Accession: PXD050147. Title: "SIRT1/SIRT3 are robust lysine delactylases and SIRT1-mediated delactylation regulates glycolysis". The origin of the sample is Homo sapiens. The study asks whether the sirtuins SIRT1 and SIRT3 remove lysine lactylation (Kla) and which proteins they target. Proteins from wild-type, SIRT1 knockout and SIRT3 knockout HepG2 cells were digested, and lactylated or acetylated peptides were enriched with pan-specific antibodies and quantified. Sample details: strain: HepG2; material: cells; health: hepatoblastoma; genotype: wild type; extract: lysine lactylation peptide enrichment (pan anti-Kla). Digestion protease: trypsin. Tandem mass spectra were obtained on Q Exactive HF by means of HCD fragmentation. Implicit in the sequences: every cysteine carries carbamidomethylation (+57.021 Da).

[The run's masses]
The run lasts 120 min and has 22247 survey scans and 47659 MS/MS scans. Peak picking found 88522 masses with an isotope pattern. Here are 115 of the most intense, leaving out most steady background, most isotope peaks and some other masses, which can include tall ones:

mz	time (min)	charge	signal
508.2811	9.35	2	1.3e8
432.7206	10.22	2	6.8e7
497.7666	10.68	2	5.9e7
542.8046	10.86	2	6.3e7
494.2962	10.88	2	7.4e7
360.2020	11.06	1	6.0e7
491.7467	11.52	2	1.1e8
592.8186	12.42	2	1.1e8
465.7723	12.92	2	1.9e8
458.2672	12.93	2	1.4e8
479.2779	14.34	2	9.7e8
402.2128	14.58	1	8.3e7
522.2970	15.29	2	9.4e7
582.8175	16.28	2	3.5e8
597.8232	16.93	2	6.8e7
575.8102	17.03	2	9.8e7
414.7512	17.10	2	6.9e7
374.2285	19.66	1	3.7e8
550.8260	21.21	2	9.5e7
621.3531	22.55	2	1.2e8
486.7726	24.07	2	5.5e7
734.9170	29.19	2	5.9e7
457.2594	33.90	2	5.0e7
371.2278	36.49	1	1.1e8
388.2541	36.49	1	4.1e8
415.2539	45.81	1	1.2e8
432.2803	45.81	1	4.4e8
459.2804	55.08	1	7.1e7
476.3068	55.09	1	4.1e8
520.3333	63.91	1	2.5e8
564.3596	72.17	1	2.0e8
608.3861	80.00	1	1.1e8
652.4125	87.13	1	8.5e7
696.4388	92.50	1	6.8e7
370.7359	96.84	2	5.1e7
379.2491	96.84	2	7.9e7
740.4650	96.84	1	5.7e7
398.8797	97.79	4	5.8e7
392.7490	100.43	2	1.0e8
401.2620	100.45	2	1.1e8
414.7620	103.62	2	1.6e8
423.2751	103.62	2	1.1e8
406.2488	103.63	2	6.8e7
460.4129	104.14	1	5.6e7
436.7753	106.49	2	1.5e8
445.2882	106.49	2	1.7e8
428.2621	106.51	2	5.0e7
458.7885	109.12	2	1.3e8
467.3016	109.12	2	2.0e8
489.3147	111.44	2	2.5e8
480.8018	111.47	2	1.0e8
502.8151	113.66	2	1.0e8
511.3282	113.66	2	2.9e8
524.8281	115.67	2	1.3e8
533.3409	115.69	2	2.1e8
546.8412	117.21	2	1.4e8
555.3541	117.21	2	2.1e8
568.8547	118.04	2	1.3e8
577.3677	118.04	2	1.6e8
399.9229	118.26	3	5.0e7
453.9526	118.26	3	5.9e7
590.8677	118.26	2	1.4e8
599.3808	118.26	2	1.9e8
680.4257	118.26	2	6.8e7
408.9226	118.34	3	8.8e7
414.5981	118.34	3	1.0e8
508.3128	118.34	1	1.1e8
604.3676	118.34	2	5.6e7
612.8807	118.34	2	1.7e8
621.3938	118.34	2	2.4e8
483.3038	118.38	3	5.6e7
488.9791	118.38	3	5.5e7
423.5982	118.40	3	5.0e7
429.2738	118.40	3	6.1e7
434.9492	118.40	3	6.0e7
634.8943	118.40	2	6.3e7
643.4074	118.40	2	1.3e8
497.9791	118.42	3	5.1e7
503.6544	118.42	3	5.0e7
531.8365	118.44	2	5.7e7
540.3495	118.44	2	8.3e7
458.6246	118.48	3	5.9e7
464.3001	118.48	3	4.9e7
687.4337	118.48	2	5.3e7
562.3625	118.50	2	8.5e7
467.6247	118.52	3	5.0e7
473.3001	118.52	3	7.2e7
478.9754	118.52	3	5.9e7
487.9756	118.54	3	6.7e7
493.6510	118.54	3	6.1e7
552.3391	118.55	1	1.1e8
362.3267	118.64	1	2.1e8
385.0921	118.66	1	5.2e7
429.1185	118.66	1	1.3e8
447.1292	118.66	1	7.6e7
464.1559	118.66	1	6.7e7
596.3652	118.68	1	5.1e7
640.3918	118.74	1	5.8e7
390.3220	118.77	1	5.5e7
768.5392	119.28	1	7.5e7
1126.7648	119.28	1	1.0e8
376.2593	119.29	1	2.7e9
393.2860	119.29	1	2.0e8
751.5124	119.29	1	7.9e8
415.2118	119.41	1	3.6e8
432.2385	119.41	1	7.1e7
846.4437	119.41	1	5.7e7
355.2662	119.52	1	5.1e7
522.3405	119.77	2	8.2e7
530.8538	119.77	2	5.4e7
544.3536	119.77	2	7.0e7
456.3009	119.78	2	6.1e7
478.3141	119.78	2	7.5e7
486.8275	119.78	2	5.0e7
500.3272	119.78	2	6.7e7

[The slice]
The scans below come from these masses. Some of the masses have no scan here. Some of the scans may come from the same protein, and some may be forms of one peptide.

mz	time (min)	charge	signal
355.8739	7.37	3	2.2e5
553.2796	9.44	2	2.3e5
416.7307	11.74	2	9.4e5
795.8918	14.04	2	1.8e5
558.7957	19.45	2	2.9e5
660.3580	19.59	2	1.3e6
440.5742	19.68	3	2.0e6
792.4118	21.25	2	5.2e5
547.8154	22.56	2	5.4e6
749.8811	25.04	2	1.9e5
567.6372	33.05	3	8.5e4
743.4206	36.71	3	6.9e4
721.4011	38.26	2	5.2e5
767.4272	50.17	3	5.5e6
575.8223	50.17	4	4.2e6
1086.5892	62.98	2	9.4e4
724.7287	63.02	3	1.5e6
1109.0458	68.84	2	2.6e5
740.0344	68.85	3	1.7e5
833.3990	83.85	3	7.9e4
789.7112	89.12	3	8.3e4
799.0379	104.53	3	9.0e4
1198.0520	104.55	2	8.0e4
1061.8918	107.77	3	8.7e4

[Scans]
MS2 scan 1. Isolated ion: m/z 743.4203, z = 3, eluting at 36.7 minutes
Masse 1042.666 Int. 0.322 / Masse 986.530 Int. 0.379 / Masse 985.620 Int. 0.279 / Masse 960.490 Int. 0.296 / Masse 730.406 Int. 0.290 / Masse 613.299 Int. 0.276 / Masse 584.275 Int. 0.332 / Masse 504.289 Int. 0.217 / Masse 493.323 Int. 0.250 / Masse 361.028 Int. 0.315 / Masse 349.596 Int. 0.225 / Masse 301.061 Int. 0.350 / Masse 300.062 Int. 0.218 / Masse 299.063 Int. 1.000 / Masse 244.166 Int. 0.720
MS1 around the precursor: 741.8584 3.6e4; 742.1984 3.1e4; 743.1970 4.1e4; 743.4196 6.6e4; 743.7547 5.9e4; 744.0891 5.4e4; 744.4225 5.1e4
Peptide: KKPRPPPALGPEETSASAGLPK (0.90)
Identified fragments:
244.166 y2
730.406 y8
960.490 y10
986.530 y20^2+
985.620 b9
493.323 b9^2+
1042.666 b10
613.299 y13-H2O^2+

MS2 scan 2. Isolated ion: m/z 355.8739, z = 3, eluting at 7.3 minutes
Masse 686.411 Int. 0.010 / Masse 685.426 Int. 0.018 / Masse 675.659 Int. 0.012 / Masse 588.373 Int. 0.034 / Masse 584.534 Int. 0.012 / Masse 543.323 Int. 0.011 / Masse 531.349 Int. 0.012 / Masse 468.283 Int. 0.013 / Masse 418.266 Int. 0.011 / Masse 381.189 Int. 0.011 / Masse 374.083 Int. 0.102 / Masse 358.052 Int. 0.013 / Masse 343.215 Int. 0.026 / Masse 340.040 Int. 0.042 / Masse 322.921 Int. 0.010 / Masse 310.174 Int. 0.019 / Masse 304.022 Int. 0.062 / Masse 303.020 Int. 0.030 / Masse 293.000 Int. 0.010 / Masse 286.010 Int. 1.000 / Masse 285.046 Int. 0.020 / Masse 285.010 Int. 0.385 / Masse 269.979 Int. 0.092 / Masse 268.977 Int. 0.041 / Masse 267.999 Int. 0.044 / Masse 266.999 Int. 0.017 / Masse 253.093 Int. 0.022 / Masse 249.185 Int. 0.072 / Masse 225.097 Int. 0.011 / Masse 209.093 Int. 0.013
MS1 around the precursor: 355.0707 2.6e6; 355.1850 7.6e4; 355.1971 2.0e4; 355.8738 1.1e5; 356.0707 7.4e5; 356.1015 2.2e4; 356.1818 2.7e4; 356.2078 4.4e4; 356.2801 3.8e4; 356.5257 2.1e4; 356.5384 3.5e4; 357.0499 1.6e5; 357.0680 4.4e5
Peptide: KDHPGLK(+72.02)AK (0.30) / KDHPGLKAK(+72.02) (0.10) / other (0.60)
These differ only in where the modification sits.
Identified fragments (best match):
418.266 y3
531.349 y4
588.373 y5
685.426 y6
343.215 y6^2+
381.189 b3

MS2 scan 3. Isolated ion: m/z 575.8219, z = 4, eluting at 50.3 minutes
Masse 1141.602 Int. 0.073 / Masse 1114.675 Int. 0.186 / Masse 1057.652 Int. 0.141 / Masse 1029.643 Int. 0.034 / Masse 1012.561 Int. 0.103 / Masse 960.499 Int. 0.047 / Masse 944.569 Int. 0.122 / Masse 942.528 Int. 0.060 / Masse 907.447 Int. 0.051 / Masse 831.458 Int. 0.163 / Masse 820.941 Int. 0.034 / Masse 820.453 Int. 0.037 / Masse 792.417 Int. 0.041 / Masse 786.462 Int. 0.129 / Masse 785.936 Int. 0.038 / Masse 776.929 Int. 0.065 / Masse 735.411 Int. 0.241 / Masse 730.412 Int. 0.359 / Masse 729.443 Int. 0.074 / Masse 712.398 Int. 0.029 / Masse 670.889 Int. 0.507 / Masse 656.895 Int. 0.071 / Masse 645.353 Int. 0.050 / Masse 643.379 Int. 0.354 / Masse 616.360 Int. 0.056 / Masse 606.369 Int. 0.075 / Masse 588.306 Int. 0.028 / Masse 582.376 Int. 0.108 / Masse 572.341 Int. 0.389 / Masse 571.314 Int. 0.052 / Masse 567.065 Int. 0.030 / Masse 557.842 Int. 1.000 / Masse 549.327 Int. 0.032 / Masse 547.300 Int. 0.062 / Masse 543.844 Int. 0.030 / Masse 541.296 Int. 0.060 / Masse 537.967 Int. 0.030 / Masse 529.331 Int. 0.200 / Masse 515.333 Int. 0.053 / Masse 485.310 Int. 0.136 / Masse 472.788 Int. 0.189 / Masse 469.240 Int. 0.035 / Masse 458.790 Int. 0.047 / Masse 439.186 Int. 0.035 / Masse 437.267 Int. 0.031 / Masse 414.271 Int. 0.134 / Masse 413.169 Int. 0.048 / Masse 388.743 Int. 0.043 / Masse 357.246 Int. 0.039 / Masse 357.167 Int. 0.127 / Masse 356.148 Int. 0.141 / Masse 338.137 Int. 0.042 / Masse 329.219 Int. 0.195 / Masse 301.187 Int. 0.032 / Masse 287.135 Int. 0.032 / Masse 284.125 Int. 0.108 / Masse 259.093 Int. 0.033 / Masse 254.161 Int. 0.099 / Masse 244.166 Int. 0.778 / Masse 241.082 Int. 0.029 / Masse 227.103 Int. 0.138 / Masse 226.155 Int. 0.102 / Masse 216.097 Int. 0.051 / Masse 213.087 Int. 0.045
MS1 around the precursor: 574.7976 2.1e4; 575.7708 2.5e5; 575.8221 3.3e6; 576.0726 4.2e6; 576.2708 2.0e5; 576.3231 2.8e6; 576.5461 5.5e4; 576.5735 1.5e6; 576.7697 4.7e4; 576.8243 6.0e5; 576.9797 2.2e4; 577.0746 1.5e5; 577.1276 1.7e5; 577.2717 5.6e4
Compared with scan 1, this peptide measures about 72.02 Da heavier. Shared peaks include that scan's y2, y8 and y10. Shifted by that mass, divided by the ion's charge: scan 1's b9 to 1057.652, b9^2+ to 529.331, b10 to 1114.675.
Peptide: KK(+72.02)PRPPPALGPEETSASAGLPK (0.75) / K(+72.02)KPRPPPALGPEETSASAGLPK (0.10)
These differ only in where the modification sits.
Identified fragments (best match):
244.166 y2
357.246 y3
414.271 y4
485.310 y5
572.341 y6
643.379 y7
730.412 y8
831.458 y9
960.499 y10
329.219 b2
582.376 b4
388.743 b6^2+
437.267 b7^2+
944.569 b8
472.788 b8^2+
1057.652 b9
529.331 b9^2+
1114.675 b10
557.842 b10^2+
606.369 b11^2+
670.889 b12^2+
735.411 b13^2+
785.936 b14^2+
226.155 y2-H2O
712.398 y8-H2O
549.327 b10-NH3^2+
776.929 b14-H2O^2+
820.453 b15-H2O^2+
820.941 b15-NH3^2+
571.314 prec-H2O^4+
216.097 internal SAG
227.103 internal PE
241.082 internal EE-H2O
254.161 internal PR
259.093 internal EE
284.125 internal GPE
287.135 internal ASAG
338.137 internal PEE-H2O
356.148 internal PEE
413.169 internal GPEE
616.360 internal PRPPPA

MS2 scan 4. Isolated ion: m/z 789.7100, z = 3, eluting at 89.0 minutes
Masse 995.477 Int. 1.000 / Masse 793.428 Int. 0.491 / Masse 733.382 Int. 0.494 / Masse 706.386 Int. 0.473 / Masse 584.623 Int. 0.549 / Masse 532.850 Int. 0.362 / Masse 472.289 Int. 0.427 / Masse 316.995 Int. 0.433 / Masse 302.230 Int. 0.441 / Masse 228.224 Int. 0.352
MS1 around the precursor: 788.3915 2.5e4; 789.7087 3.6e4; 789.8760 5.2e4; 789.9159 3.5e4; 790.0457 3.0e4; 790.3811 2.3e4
Peptide: SSTISVHDPFSDVSDSSFPK(+72.02)R (0.40) / other (0.60)
Identified fragments:
472.289 y3
706.386 y5
793.428 y6
995.477 y8

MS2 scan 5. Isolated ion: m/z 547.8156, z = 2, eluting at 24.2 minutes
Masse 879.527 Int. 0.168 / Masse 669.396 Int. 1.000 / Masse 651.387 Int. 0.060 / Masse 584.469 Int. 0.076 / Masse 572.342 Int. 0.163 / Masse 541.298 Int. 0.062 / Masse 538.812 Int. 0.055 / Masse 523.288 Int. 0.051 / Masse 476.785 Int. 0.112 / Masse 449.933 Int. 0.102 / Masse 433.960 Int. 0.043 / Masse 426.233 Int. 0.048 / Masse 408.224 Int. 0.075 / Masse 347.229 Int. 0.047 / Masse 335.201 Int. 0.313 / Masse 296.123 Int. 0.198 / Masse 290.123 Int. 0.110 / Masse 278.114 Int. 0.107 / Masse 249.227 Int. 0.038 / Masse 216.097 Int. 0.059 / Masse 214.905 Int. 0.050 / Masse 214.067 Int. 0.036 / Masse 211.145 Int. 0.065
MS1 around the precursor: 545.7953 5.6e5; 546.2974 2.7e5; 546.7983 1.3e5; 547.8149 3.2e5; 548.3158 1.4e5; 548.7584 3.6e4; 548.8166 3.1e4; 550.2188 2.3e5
Peptide: QSPLPPQK(+72.02)K (0.90)
Identified fragments:
347.229 y2
572.342 y4
669.396 y5
335.201 y5^2+
879.527 y7
216.097 b2
426.233 b4
523.288 b5
296.123 b3-NH3
408.224 b4-H2O
538.812 prec-H2O^2+
211.145 internal PL

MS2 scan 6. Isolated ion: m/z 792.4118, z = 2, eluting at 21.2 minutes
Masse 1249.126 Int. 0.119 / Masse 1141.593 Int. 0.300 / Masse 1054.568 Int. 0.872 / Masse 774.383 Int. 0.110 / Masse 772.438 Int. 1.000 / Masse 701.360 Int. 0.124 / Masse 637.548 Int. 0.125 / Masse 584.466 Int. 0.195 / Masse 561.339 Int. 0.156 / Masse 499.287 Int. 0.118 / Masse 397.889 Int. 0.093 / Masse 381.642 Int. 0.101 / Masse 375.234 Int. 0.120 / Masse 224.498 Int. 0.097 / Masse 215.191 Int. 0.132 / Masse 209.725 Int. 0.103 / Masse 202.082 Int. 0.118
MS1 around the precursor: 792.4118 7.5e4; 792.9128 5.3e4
Peptide: LGASNSPGQPNSVK(+72.02)R (0.40) / other (0.60)
Identified fragments:
375.234 y2
561.339 y4
772.438 y6
1054.568 y9
1141.593 y10
202.082 internal SN

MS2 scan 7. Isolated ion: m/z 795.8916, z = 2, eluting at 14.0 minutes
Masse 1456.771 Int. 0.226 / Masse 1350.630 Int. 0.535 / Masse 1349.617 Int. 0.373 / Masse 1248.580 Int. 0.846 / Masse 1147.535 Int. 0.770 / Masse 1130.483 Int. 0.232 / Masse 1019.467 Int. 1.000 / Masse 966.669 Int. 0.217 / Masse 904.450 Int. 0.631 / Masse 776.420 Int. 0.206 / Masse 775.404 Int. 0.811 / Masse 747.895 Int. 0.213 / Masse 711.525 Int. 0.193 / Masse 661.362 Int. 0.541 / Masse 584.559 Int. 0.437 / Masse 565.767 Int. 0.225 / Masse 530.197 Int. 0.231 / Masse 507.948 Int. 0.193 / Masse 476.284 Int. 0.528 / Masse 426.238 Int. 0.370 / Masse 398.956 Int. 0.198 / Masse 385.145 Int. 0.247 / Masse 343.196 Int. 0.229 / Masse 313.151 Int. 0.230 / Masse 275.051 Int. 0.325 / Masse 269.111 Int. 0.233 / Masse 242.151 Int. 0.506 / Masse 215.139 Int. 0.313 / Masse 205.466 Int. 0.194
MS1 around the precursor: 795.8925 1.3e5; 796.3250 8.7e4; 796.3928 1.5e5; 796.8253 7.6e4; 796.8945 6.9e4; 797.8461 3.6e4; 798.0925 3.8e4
Peptide: GALTTQDENGQTK(+72.02)R (0.90)
Identified fragments:
476.284 y3
661.362 y5
775.404 y6
904.450 y7
1019.467 y8
1147.535 y9
1248.580 y10
1349.617 y11
242.151 b3
343.196 b4
565.767 y9-NH3^2+
426.238 b5-H2O
215.139 internal LT
1350.630 y11 13C

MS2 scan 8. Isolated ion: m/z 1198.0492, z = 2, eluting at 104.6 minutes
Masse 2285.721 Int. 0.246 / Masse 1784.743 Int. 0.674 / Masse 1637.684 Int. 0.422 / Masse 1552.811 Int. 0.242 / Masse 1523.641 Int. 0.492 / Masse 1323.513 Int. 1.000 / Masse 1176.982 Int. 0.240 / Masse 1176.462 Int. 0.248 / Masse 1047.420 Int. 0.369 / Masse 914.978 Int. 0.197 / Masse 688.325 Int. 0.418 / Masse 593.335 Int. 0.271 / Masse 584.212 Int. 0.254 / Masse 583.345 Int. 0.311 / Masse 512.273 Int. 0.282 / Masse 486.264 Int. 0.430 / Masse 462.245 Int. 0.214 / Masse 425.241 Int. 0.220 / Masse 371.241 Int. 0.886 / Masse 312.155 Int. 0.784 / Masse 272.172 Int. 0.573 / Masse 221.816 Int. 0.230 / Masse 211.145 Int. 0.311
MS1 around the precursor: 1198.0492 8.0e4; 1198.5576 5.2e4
Peptide: LPVDSVFNK(+72.02)FEDEDSDDVPR (0.90)
Identified fragments:
272.172 y2
371.241 y3
486.264 y4
688.325 y6
1047.420 y9
1176.462 y10
1323.513 y11
1523.641 y12
1637.684 y13
1784.743 y14
211.145 b2
425.241 b4
512.273 b5
593.335 b6-H2O
312.155 internal PVD

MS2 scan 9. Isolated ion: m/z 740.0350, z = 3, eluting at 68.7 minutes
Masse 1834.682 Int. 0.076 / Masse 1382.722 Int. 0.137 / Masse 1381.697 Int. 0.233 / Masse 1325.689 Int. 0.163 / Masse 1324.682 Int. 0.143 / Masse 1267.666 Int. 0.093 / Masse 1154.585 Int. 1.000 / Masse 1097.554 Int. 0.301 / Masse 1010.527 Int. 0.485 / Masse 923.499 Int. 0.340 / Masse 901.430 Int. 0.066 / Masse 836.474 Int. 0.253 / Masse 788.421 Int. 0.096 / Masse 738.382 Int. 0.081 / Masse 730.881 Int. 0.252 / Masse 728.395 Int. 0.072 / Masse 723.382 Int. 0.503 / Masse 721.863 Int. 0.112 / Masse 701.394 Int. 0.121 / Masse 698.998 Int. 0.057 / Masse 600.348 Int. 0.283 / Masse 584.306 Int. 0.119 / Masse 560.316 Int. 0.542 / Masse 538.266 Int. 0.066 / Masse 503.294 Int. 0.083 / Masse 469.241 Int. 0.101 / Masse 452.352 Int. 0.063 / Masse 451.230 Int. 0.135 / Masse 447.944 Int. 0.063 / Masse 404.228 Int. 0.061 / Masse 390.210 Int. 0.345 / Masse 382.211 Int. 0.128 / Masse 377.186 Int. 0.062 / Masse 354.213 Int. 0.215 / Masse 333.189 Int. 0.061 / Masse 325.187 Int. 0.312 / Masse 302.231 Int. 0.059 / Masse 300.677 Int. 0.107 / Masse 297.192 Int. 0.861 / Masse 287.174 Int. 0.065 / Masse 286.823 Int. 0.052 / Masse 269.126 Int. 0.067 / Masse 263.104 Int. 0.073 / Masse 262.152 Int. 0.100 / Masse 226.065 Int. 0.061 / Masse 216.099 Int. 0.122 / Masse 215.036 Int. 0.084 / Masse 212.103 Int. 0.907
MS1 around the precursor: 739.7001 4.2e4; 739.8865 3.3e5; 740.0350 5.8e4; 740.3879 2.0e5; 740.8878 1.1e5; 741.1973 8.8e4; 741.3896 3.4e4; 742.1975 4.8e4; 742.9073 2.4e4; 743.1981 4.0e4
Peptide: TNPPGGK(+72.02)GSGIFDESTPVQTR picked at isotope +1 (0.40) / other (0.60)
Identified fragments:
404.228 y3
503.294 y4
600.348 y5
300.677 y5^2+
701.394 y6
788.421 y7
216.099 b2

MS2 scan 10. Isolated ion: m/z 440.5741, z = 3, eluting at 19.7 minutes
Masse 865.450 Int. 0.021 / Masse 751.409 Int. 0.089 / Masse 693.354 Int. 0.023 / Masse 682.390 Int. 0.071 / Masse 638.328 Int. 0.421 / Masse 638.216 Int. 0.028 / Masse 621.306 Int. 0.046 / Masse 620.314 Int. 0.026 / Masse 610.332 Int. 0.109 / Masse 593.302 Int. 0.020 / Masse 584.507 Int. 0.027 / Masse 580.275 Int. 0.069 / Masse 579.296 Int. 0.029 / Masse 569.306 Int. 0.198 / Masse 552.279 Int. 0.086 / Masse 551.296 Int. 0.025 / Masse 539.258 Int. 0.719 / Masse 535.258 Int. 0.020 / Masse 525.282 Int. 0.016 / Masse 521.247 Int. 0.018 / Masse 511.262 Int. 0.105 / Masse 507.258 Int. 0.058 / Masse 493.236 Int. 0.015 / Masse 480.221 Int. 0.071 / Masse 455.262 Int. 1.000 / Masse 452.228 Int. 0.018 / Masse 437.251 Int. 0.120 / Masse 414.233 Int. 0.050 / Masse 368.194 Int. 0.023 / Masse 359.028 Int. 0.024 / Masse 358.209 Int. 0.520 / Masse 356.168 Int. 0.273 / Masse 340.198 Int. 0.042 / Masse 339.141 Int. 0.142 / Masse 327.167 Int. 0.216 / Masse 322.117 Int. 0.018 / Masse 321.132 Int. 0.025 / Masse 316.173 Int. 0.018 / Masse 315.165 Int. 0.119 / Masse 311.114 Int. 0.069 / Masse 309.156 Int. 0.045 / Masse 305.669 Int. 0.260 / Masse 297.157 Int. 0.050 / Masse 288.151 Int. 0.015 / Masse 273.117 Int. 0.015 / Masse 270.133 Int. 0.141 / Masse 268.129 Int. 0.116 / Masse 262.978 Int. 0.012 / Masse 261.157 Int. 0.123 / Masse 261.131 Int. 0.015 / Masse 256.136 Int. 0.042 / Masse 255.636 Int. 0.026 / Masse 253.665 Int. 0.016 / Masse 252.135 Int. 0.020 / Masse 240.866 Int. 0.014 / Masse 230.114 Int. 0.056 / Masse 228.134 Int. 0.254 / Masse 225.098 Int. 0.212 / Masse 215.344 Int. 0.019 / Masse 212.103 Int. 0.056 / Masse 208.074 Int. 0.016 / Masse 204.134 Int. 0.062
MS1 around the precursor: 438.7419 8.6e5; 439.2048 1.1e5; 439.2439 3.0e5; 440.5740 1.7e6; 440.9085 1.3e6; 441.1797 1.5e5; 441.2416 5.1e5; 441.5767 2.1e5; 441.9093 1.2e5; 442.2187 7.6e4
Peptide: SHNK(+72.02)VLNPPGGK (0.90)
Identified fragments:
204.134 y2
261.157 y3
358.209 y4
455.262 y5
228.134 y5^2+
569.306 y6
682.390 y7
225.098 b2
339.141 b3
539.258 b4
270.133 b4^2+
638.328 b5
751.409 b6
865.450 b7
340.198 y4-H2O
552.279 y6-NH3
321.132 b3-H2O
322.117 b3-NH3
521.247 b4-H2O
620.314 b5-H2O
621.306 b5-NH3
511.262 a4
610.332 a5
212.103 internal NP
252.135 internal PPG
309.156 internal NPP
315.165 internal NK(+72.02)
414.233 internal NK(+72.02)V
452.228 internal HNK(+72.02)
551.296 internal HNK(+72.02)V

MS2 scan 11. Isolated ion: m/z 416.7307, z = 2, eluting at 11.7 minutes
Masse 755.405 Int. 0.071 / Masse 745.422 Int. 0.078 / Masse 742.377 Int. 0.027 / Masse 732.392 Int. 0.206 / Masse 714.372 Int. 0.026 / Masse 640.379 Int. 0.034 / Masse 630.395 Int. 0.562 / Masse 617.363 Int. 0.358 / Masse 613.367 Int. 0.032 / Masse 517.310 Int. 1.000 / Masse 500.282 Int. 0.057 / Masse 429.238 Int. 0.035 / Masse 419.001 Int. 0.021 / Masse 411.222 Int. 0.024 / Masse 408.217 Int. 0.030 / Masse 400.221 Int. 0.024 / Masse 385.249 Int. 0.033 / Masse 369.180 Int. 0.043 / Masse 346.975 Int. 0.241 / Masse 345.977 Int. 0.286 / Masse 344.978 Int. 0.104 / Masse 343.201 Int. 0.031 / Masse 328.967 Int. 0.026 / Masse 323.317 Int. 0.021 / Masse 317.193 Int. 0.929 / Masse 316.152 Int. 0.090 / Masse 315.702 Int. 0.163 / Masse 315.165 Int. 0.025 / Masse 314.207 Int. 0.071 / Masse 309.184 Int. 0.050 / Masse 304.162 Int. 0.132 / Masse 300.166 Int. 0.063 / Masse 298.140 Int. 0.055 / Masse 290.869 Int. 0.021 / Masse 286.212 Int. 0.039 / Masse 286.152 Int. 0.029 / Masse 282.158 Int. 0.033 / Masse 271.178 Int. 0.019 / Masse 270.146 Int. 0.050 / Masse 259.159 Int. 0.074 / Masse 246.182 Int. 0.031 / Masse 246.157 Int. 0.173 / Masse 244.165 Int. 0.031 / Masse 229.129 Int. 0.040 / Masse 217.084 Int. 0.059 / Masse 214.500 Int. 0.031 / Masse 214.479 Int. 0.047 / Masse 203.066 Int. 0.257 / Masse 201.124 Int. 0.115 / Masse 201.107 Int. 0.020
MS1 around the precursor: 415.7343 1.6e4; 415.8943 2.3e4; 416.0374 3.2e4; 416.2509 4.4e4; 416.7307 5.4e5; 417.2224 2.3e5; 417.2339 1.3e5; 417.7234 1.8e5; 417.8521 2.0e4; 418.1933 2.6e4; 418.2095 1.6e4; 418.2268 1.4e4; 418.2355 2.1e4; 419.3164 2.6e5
Peptide: SDLK(+72.02)AAR (0.75) / other (0.25)
Identified fragments:
246.157 y2
317.193 y3
517.310 y4
259.159 y4^2+
630.395 y5
315.702 y5^2+
745.422 y6
203.066 b2
316.152 b3
229.129 y2-NH3
300.166 y3-NH3
500.282 y4-NH3
613.367 y5-NH3
298.140 b3-H2O
408.217 prec-NH3^2+
286.212 internal LK(+72.02)-CO
314.207 internal LK(+72.02)
343.201 internal K(+72.02)AA
385.249 internal LK(+72.02)A
429.238 internal DLK(+72.02)

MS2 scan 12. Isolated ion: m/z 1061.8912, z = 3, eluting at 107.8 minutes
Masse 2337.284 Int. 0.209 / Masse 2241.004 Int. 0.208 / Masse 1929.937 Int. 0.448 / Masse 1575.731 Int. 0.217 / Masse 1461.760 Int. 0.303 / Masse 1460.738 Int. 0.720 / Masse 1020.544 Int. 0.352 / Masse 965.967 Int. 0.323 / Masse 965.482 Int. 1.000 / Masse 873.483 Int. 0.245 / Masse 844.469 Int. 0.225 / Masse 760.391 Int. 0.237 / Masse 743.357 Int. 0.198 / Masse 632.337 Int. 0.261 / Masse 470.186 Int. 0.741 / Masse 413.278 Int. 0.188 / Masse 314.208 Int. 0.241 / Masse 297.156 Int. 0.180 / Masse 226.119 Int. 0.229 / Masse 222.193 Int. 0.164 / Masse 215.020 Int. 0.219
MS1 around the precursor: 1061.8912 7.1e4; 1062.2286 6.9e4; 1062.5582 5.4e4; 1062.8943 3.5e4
Peptide: K(+72.02)LVSSAVSPSIIPQEDPSQQFLQQSLER (0.40) / other (0.60)
Identified fragments:
632.337 y5
760.391 y6
873.483 y7
1020.544 y8
1460.738 y12
1929.937 y16
965.482 y16^2+
314.208 b2
413.278 b3
844.469 b8
743.357 y6-NH3
226.119 internal PQ
470.186 internal PQED

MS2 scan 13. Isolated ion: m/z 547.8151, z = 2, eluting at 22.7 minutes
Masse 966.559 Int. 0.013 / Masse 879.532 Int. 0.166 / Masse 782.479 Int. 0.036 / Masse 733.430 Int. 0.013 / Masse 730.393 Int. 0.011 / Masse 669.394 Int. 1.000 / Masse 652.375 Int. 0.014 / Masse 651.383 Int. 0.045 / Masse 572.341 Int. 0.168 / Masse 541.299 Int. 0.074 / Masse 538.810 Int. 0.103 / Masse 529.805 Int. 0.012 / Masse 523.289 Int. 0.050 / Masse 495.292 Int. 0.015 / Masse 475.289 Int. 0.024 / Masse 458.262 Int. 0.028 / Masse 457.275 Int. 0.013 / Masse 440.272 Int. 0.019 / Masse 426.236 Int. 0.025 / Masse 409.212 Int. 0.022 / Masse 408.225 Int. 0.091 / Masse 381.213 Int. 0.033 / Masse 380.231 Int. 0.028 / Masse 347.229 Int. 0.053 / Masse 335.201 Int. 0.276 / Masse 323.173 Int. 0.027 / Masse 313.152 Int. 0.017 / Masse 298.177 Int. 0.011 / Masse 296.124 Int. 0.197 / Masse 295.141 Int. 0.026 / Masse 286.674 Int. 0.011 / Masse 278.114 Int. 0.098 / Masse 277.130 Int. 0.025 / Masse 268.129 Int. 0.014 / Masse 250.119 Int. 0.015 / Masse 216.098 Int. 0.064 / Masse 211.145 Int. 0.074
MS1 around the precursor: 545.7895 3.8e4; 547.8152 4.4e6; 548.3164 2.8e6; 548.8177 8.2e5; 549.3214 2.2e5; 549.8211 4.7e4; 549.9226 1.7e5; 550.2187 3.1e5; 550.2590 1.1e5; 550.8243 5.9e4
The same precursor as scan 5, but 2 min earlier. Recurring here: scan 5's b2, b4, b5, y2, y4, y5, y5^2+ and y7.
Peptide: QSPLPPQK(+72.02)K (0.90)
Identified fragments:
347.229 y2
475.289 y3
572.341 y4
286.674 y4^2+
669.394 y5
335.201 y5^2+
782.479 y6
879.532 y7
440.272 y7^2+
966.559 y8
216.098 b2
313.152 b3
426.236 b4
523.289 b5
457.275 y3-H2O
458.262 y3-NH3
295.141 b3-H2O
296.124 b3-NH3
408.225 b4-H2O
409.212 b4-NH3
730.393 b7-H2O
495.292 a5
538.810 prec-H2O^2+
211.145 internal PL
298.177 internal SPL
323.173 internal PPQ
733.430 internal PLPPQK(+72.02)

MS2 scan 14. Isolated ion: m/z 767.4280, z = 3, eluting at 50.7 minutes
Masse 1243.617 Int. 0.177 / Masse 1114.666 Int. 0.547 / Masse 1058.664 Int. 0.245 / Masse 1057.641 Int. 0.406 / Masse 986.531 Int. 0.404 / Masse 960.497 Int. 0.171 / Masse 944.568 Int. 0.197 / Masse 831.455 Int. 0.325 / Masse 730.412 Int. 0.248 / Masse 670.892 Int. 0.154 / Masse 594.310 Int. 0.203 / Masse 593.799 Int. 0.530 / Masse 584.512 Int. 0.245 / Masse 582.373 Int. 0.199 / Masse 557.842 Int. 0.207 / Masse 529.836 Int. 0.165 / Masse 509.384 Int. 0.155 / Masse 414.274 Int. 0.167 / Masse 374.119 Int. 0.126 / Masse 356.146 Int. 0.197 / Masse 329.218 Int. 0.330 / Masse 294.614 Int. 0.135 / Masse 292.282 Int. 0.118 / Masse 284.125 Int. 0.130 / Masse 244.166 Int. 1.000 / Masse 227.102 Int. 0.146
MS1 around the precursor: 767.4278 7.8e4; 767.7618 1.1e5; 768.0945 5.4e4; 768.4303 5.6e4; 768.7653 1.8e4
Peptide: KK(+72.02)PRPPPALGPEETSASAGLPK (0.35) / K(+72.02)KPRPPPALGPEETSASAGLPK (0.05) / other (0.60)
These differ only in where the modification sits.
Identified fragments (best match):
244.166 y2
414.274 y4
730.412 y8
831.455 y9
960.497 y10
593.799 y12^2+
1243.617 y13
986.531 y20^2+
329.218 b2
582.373 b4
944.568 b8
1057.641 b9
1114.666 b10
557.842 b10^2+
670.892 b12^2+
227.102 internal PE
284.125 internal GPE
356.146 internal PEE

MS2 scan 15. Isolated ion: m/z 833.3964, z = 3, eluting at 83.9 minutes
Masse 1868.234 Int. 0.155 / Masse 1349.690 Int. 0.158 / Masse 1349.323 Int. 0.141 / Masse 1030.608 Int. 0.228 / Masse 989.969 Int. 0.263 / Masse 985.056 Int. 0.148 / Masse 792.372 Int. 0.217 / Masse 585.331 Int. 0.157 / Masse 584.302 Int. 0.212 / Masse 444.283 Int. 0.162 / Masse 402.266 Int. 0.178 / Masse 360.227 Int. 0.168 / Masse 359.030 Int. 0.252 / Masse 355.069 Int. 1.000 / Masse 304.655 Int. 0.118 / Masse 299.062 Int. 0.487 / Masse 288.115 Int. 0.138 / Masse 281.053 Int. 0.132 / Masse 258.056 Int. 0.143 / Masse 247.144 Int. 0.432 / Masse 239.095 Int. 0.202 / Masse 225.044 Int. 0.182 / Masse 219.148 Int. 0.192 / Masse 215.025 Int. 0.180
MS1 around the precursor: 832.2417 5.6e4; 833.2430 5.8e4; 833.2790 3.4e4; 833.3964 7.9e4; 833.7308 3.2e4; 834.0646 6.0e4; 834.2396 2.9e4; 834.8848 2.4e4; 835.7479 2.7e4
Peptide: FVLCPECENPETDLHVNPK(+72.02)K (0.35) / other (0.65)
Identified fragments:
444.283 y3
1349.690 y11
989.969 y16^2+
247.144 b2
360.227 b3
219.148 a2

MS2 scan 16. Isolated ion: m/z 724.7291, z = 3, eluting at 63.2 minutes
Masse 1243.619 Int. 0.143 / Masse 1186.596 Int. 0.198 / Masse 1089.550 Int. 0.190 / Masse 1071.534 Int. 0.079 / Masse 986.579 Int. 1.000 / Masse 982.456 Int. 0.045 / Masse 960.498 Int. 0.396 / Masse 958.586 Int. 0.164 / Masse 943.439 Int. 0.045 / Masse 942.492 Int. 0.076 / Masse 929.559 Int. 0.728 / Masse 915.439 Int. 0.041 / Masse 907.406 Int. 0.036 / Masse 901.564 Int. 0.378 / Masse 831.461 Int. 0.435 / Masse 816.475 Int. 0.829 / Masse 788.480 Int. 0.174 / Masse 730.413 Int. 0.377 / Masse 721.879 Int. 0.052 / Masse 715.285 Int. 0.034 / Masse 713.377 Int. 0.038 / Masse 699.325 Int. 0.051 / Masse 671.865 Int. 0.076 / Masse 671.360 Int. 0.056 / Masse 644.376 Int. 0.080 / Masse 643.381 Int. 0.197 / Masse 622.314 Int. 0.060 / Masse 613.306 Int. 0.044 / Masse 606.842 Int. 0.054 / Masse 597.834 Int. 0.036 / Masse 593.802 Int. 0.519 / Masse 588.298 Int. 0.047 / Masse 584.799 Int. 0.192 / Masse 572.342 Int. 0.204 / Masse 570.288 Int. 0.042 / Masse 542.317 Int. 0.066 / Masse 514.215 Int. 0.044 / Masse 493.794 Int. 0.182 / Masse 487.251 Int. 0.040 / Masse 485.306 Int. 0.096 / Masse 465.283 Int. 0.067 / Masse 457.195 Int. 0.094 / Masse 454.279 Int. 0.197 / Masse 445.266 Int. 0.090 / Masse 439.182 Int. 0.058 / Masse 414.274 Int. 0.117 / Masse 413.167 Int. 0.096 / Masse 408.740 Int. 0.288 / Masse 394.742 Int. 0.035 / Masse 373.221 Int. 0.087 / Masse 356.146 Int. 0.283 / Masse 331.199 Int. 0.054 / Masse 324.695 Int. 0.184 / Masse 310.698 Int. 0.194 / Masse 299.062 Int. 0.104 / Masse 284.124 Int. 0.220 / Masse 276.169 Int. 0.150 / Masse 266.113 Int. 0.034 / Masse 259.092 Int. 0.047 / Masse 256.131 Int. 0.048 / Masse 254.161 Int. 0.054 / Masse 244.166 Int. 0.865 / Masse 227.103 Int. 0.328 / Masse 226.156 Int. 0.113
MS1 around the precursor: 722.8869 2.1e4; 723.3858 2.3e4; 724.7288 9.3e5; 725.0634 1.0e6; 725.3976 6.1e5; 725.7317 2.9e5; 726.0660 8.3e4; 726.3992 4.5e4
Against scan 1, this peptide measures about 56.07 Da lighter. Recurring here: that scan's y2, y8 and y10. Shifted by that mass, divided by the ion's charge: that scan's b9 to 929.559 (b8 here), b9^2+ to 465.283 (b8^2+ here), b10 to 986.579 (b9 here).
Peptide: K(+72.02)PRPPPALGPEETSASAGLPK (0.85) / other (0.15)
Identified fragments:
244.166 y2
414.274 y4
485.306 y5
572.342 y6
643.381 y7
730.413 y8
831.461 y9
960.498 y10
1089.550 y11
1186.596 y12
593.802 y12^2+
1243.619 y13
622.314 y13^2+
454.279 b3
276.169 b4^2+
324.695 b5^2+
373.221 b6^2+
816.475 b7
408.740 b7^2+
929.559 b8
465.283 b8^2+
986.579 b9
493.794 b9^2+
542.317 b10^2+
606.842 b11^2+
671.360 b12^2+
721.879 b13^2+
226.156 y2-H2O
713.377 y8-NH3
942.492 y10-H2O
1071.534 y11-H2O
584.799 y12-H2O^2+
613.306 y13-H2O^2+
597.834 b11-H2O^2+
788.480 a7
901.564 a8
958.586 a9
227.103 internal PE
254.161 internal PR
259.092 internal EE
266.113 internal GPE-H2O
284.124 internal GPE
356.146 internal PEE
413.167 internal GPEE
457.195 internal PEET
671.865 b12^2+ 13C

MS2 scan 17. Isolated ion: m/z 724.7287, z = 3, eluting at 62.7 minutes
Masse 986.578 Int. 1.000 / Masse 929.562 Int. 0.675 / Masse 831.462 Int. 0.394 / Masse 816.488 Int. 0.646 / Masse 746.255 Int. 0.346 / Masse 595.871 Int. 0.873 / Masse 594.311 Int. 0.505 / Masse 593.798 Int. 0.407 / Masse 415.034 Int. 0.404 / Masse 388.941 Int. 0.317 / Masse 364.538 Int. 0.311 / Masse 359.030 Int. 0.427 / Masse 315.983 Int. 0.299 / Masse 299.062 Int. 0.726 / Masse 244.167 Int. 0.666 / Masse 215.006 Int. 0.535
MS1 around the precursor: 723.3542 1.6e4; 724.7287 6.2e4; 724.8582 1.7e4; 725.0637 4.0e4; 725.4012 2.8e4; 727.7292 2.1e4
Peptide: K(+72.02)PRPPPALGPEETSASAGLPK (0.40) / other (0.60)
Identified fragments:
244.167 y2
831.462 y9
593.798 y12^2+
816.488 b7
929.562 b8
986.578 b9

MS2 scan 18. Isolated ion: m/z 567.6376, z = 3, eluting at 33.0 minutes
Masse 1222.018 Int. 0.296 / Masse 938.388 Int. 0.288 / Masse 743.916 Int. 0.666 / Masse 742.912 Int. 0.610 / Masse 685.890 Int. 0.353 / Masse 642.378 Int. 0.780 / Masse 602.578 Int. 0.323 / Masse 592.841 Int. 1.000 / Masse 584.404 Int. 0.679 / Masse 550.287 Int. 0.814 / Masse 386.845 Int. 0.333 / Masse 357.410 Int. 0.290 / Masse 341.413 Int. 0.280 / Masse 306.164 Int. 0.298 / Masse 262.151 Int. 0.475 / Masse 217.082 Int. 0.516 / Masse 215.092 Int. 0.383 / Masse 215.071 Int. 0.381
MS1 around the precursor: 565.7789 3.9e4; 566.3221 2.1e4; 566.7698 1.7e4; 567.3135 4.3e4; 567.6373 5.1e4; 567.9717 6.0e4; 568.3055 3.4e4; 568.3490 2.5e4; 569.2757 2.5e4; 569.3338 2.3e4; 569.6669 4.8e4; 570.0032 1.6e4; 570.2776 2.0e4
Peptide: SENSVIK(+72.02)AGVRPESR (0.35) / other (0.65)
Identified fragments:
262.151 y2
592.841 y10^2+
642.378 y11^2+
685.890 y12^2+
742.912 y13^2+
217.082 b2

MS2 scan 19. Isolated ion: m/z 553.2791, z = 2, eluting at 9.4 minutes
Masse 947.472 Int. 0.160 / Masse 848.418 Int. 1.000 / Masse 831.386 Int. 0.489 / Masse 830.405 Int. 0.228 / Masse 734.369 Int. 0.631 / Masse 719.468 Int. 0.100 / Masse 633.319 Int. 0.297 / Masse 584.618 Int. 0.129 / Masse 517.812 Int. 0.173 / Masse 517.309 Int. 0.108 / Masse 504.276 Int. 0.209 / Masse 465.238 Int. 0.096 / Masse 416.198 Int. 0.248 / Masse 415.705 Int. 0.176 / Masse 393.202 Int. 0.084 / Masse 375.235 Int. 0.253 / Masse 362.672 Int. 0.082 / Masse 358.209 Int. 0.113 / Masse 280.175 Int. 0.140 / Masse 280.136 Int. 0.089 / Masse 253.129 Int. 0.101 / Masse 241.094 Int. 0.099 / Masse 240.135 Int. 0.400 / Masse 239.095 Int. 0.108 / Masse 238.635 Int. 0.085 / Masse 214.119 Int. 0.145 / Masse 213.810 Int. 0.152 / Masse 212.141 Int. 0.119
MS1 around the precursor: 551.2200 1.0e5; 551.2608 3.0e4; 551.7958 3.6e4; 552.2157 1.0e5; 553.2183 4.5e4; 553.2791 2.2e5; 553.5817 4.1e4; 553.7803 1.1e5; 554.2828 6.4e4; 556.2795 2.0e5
Peptide: GTVNTEEK(+72.02)R (0.90)
Identified fragments:
375.235 y2
504.276 y3
633.319 y4
734.369 y5
848.418 y6
947.472 y7
358.209 y2-NH3
830.405 y6-H2O
831.386 y6-NH3
415.705 y6-H2O^2+
416.198 y6-NH3^2+
465.238 y7-H2O^2+
240.135 b3-H2O
214.119 internal VN

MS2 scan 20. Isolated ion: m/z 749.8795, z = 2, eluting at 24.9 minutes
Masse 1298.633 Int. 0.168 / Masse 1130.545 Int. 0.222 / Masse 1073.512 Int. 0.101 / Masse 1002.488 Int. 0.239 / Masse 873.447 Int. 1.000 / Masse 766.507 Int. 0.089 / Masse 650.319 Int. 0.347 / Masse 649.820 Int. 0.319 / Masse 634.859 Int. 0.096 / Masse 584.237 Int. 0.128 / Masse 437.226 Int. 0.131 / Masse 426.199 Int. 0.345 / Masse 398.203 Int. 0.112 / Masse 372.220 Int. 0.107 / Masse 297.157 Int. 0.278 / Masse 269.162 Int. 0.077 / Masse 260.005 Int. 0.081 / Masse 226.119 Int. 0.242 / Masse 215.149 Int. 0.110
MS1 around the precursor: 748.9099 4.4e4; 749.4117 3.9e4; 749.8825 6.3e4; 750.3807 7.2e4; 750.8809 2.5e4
Peptide: SIPAGAEPGEK(+72.02)GSAR (0.35) / other (0.65)
Identified fragments:
873.447 y8
437.226 y8^2+
1002.488 y9
1073.512 y10
1130.545 y11
1298.633 y13
649.820 y13^2+
226.119 internal PAG
297.157 internal PAGA
426.199 internal PAGAE
650.319 y13^2+ 13C

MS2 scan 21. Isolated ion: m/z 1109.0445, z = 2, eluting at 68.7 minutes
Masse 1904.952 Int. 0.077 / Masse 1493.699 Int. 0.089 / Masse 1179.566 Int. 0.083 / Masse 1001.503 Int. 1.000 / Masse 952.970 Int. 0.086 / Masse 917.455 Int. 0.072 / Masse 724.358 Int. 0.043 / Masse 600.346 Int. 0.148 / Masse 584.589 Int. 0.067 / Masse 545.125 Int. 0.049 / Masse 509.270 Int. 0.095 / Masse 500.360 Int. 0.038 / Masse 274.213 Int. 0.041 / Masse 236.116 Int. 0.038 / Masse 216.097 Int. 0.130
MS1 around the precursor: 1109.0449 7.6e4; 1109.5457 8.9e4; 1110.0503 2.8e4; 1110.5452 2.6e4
Peptide: TNPPGGK(+72.02)GSGIFDESTPVQTR (0.35) / other (0.65)
Identified fragments:
600.346 y5
917.455 y8
1179.566 y10
1493.699 y14
1904.952 y18
952.970 y18^2+
1001.503 y19^2+
216.097 b2
724.358 b7
509.270 internal PPGGK(+72.02)

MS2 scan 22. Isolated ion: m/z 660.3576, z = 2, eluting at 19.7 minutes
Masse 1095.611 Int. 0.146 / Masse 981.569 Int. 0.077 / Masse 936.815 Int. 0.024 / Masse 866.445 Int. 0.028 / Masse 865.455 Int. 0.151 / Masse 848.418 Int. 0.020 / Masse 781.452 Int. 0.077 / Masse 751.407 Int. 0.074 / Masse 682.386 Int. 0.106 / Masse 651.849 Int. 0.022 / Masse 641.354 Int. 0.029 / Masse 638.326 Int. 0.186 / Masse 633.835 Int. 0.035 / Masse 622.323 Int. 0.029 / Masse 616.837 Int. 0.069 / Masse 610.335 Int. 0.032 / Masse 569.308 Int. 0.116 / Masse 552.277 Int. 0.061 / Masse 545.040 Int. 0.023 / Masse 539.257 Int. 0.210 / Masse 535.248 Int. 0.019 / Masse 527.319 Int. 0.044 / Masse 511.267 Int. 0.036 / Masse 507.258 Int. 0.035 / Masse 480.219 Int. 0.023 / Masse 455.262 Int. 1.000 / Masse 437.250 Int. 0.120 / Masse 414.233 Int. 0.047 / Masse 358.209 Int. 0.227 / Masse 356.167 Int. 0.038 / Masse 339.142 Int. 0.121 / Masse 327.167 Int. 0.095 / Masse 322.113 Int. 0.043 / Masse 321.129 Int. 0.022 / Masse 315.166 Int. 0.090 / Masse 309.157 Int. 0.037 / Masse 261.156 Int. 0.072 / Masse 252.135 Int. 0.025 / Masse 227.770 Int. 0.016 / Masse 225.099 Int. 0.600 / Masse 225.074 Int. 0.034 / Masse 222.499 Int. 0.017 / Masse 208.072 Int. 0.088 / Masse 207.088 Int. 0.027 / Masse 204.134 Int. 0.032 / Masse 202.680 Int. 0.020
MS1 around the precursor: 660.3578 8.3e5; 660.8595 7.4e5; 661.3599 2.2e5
The same neutral mass as scan 10, at another charge and at about the same time. The peaks in common include that scan's b6, b7, y2, y3, y4, y5, y6 and y7.
Peptide: SHNK(+72.02)VLNPPGGK (0.90)
Identified fragments:
204.134 y2
261.156 y3
358.209 y4
455.262 y5
569.308 y6
682.386 y7
781.452 y8
981.569 y9
1095.611 y10
616.837 y11^2+
225.099 b2
339.142 b3
539.257 b4
638.326 b5
751.407 b6
865.455 b7
552.277 y6-NH3
207.088 b2-H2O
321.129 b3-H2O
322.113 b3-NH3
848.418 b7-NH3
610.335 a5
651.849 prec-NH3^2+
252.135 internal PPG
309.157 internal NPP
315.166 internal NK(+72.02)
414.233 internal NK(+72.02)V
527.319 internal NK(+72.02)VL

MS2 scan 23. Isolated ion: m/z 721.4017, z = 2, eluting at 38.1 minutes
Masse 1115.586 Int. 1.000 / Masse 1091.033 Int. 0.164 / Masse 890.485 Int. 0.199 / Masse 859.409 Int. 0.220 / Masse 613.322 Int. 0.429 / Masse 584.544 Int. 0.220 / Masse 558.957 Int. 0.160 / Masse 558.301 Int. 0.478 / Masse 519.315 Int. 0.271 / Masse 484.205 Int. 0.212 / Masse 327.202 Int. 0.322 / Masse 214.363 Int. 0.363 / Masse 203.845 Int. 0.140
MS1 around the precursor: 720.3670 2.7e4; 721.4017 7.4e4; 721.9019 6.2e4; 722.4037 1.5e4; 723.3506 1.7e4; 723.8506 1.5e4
Peptide: VVQPQEEIATK(+72.02)K (0.40) / other (0.60)
Identified fragments:
519.315 y4
890.485 y7
1115.586 y9
558.301 y9^2+
327.202 b3
613.322 y10-H2O^2+
484.205 internal PQEE

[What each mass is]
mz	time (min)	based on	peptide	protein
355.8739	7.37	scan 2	KDHPGLK(+72.02)AK (only a guess)	RBM25, if the peptide is right
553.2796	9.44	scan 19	GTVNTEEK(+72.02)R	RBM25
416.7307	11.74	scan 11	SDLK(+72.02)AAR (uncertain)	JPT2, if the peptide is right
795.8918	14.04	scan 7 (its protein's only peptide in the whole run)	GALTTQDENGQTK(+72.02)R	AKAP8L (rests on one peptide)
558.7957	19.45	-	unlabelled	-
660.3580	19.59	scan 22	SHNK(+72.02)VLNPPGGK	JPT2
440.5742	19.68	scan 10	SHNK(+72.02)VLNPPGGK	JPT2
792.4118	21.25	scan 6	LGASNSPGQPNSVK(+72.02)R (only a guess)	RBM25, if the peptide is right
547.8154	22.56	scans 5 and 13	QSPLPPQK(+72.02)K	SET
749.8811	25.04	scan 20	SIPAGAEPGEK(+72.02)GSAR (only a guess)	JPT2, if the peptide is right
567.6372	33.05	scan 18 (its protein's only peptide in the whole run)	SENSVIK(+72.02)AGVRPESR (only a guess)	MKX, if the peptide is right (rests on one peptide)
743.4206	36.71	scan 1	KKPRPPPALGPEETSASAGLPK	SET
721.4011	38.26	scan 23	VVQPQEEIATK(+72.02)K (only a guess)	INTS4, if the peptide is right
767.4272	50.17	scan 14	KK(+72.02)PRPPPALGPEETSASAGLPK (only a guess)	SET, if the peptide is right
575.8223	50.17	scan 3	KK(+72.02)PRPPPALGPEETSASAGLPK (site uncertain)	SET
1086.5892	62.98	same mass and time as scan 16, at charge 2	K(+72.02)PRPPPALGPEETSASAGLPK	SET
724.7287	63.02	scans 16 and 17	K(+72.02)PRPPPALGPEETSASAGLPK	SET
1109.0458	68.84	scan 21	TNPPGGK(+72.02)GSGIFDESTPVQTR (only a guess)	JPT2, if the peptide is right
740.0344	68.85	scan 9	TNPPGGK(+72.02)GSGIFDESTPVQTR picked at isotope +1 (only a guess)	JPT2, if the peptide is right
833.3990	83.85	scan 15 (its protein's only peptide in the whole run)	FVLCPECENPETDLHVNPK(+72.02)K (only a guess)	EIF5, if the peptide is right (rests on one peptide)
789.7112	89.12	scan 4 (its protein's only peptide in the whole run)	SSTISVHDPFSDVSDSSFPK(+72.02)R (only a guess)	ARID1B, if the peptide is right (rests on one peptide)
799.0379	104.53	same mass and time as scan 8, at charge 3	LPVDSVFNK(+72.02)FEDEDSDDVPR	RBM25
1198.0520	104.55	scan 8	LPVDSVFNK(+72.02)FEDEDSDDVPR	RBM25
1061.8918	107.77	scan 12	K(+72.02)LVSSAVSPSIIPQEDPSQQFLQQSLER (only a guess)	INTS4, if the peptide is right

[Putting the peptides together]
- Scans 1, 3, 5, 13 and 16: 3 peptides of Protein SET (SET, Q01105). These scans cover residues 6-35 of its 290 residues. Scans 14 and 17 may belong here too.
- Scans 8 and 19: 2 peptides of RNA-binding protein 25 (RBM25, P49756). These scans cover residues 689-708 and 727-735 of its 843 residues. Scans 2 and 6 may belong here too.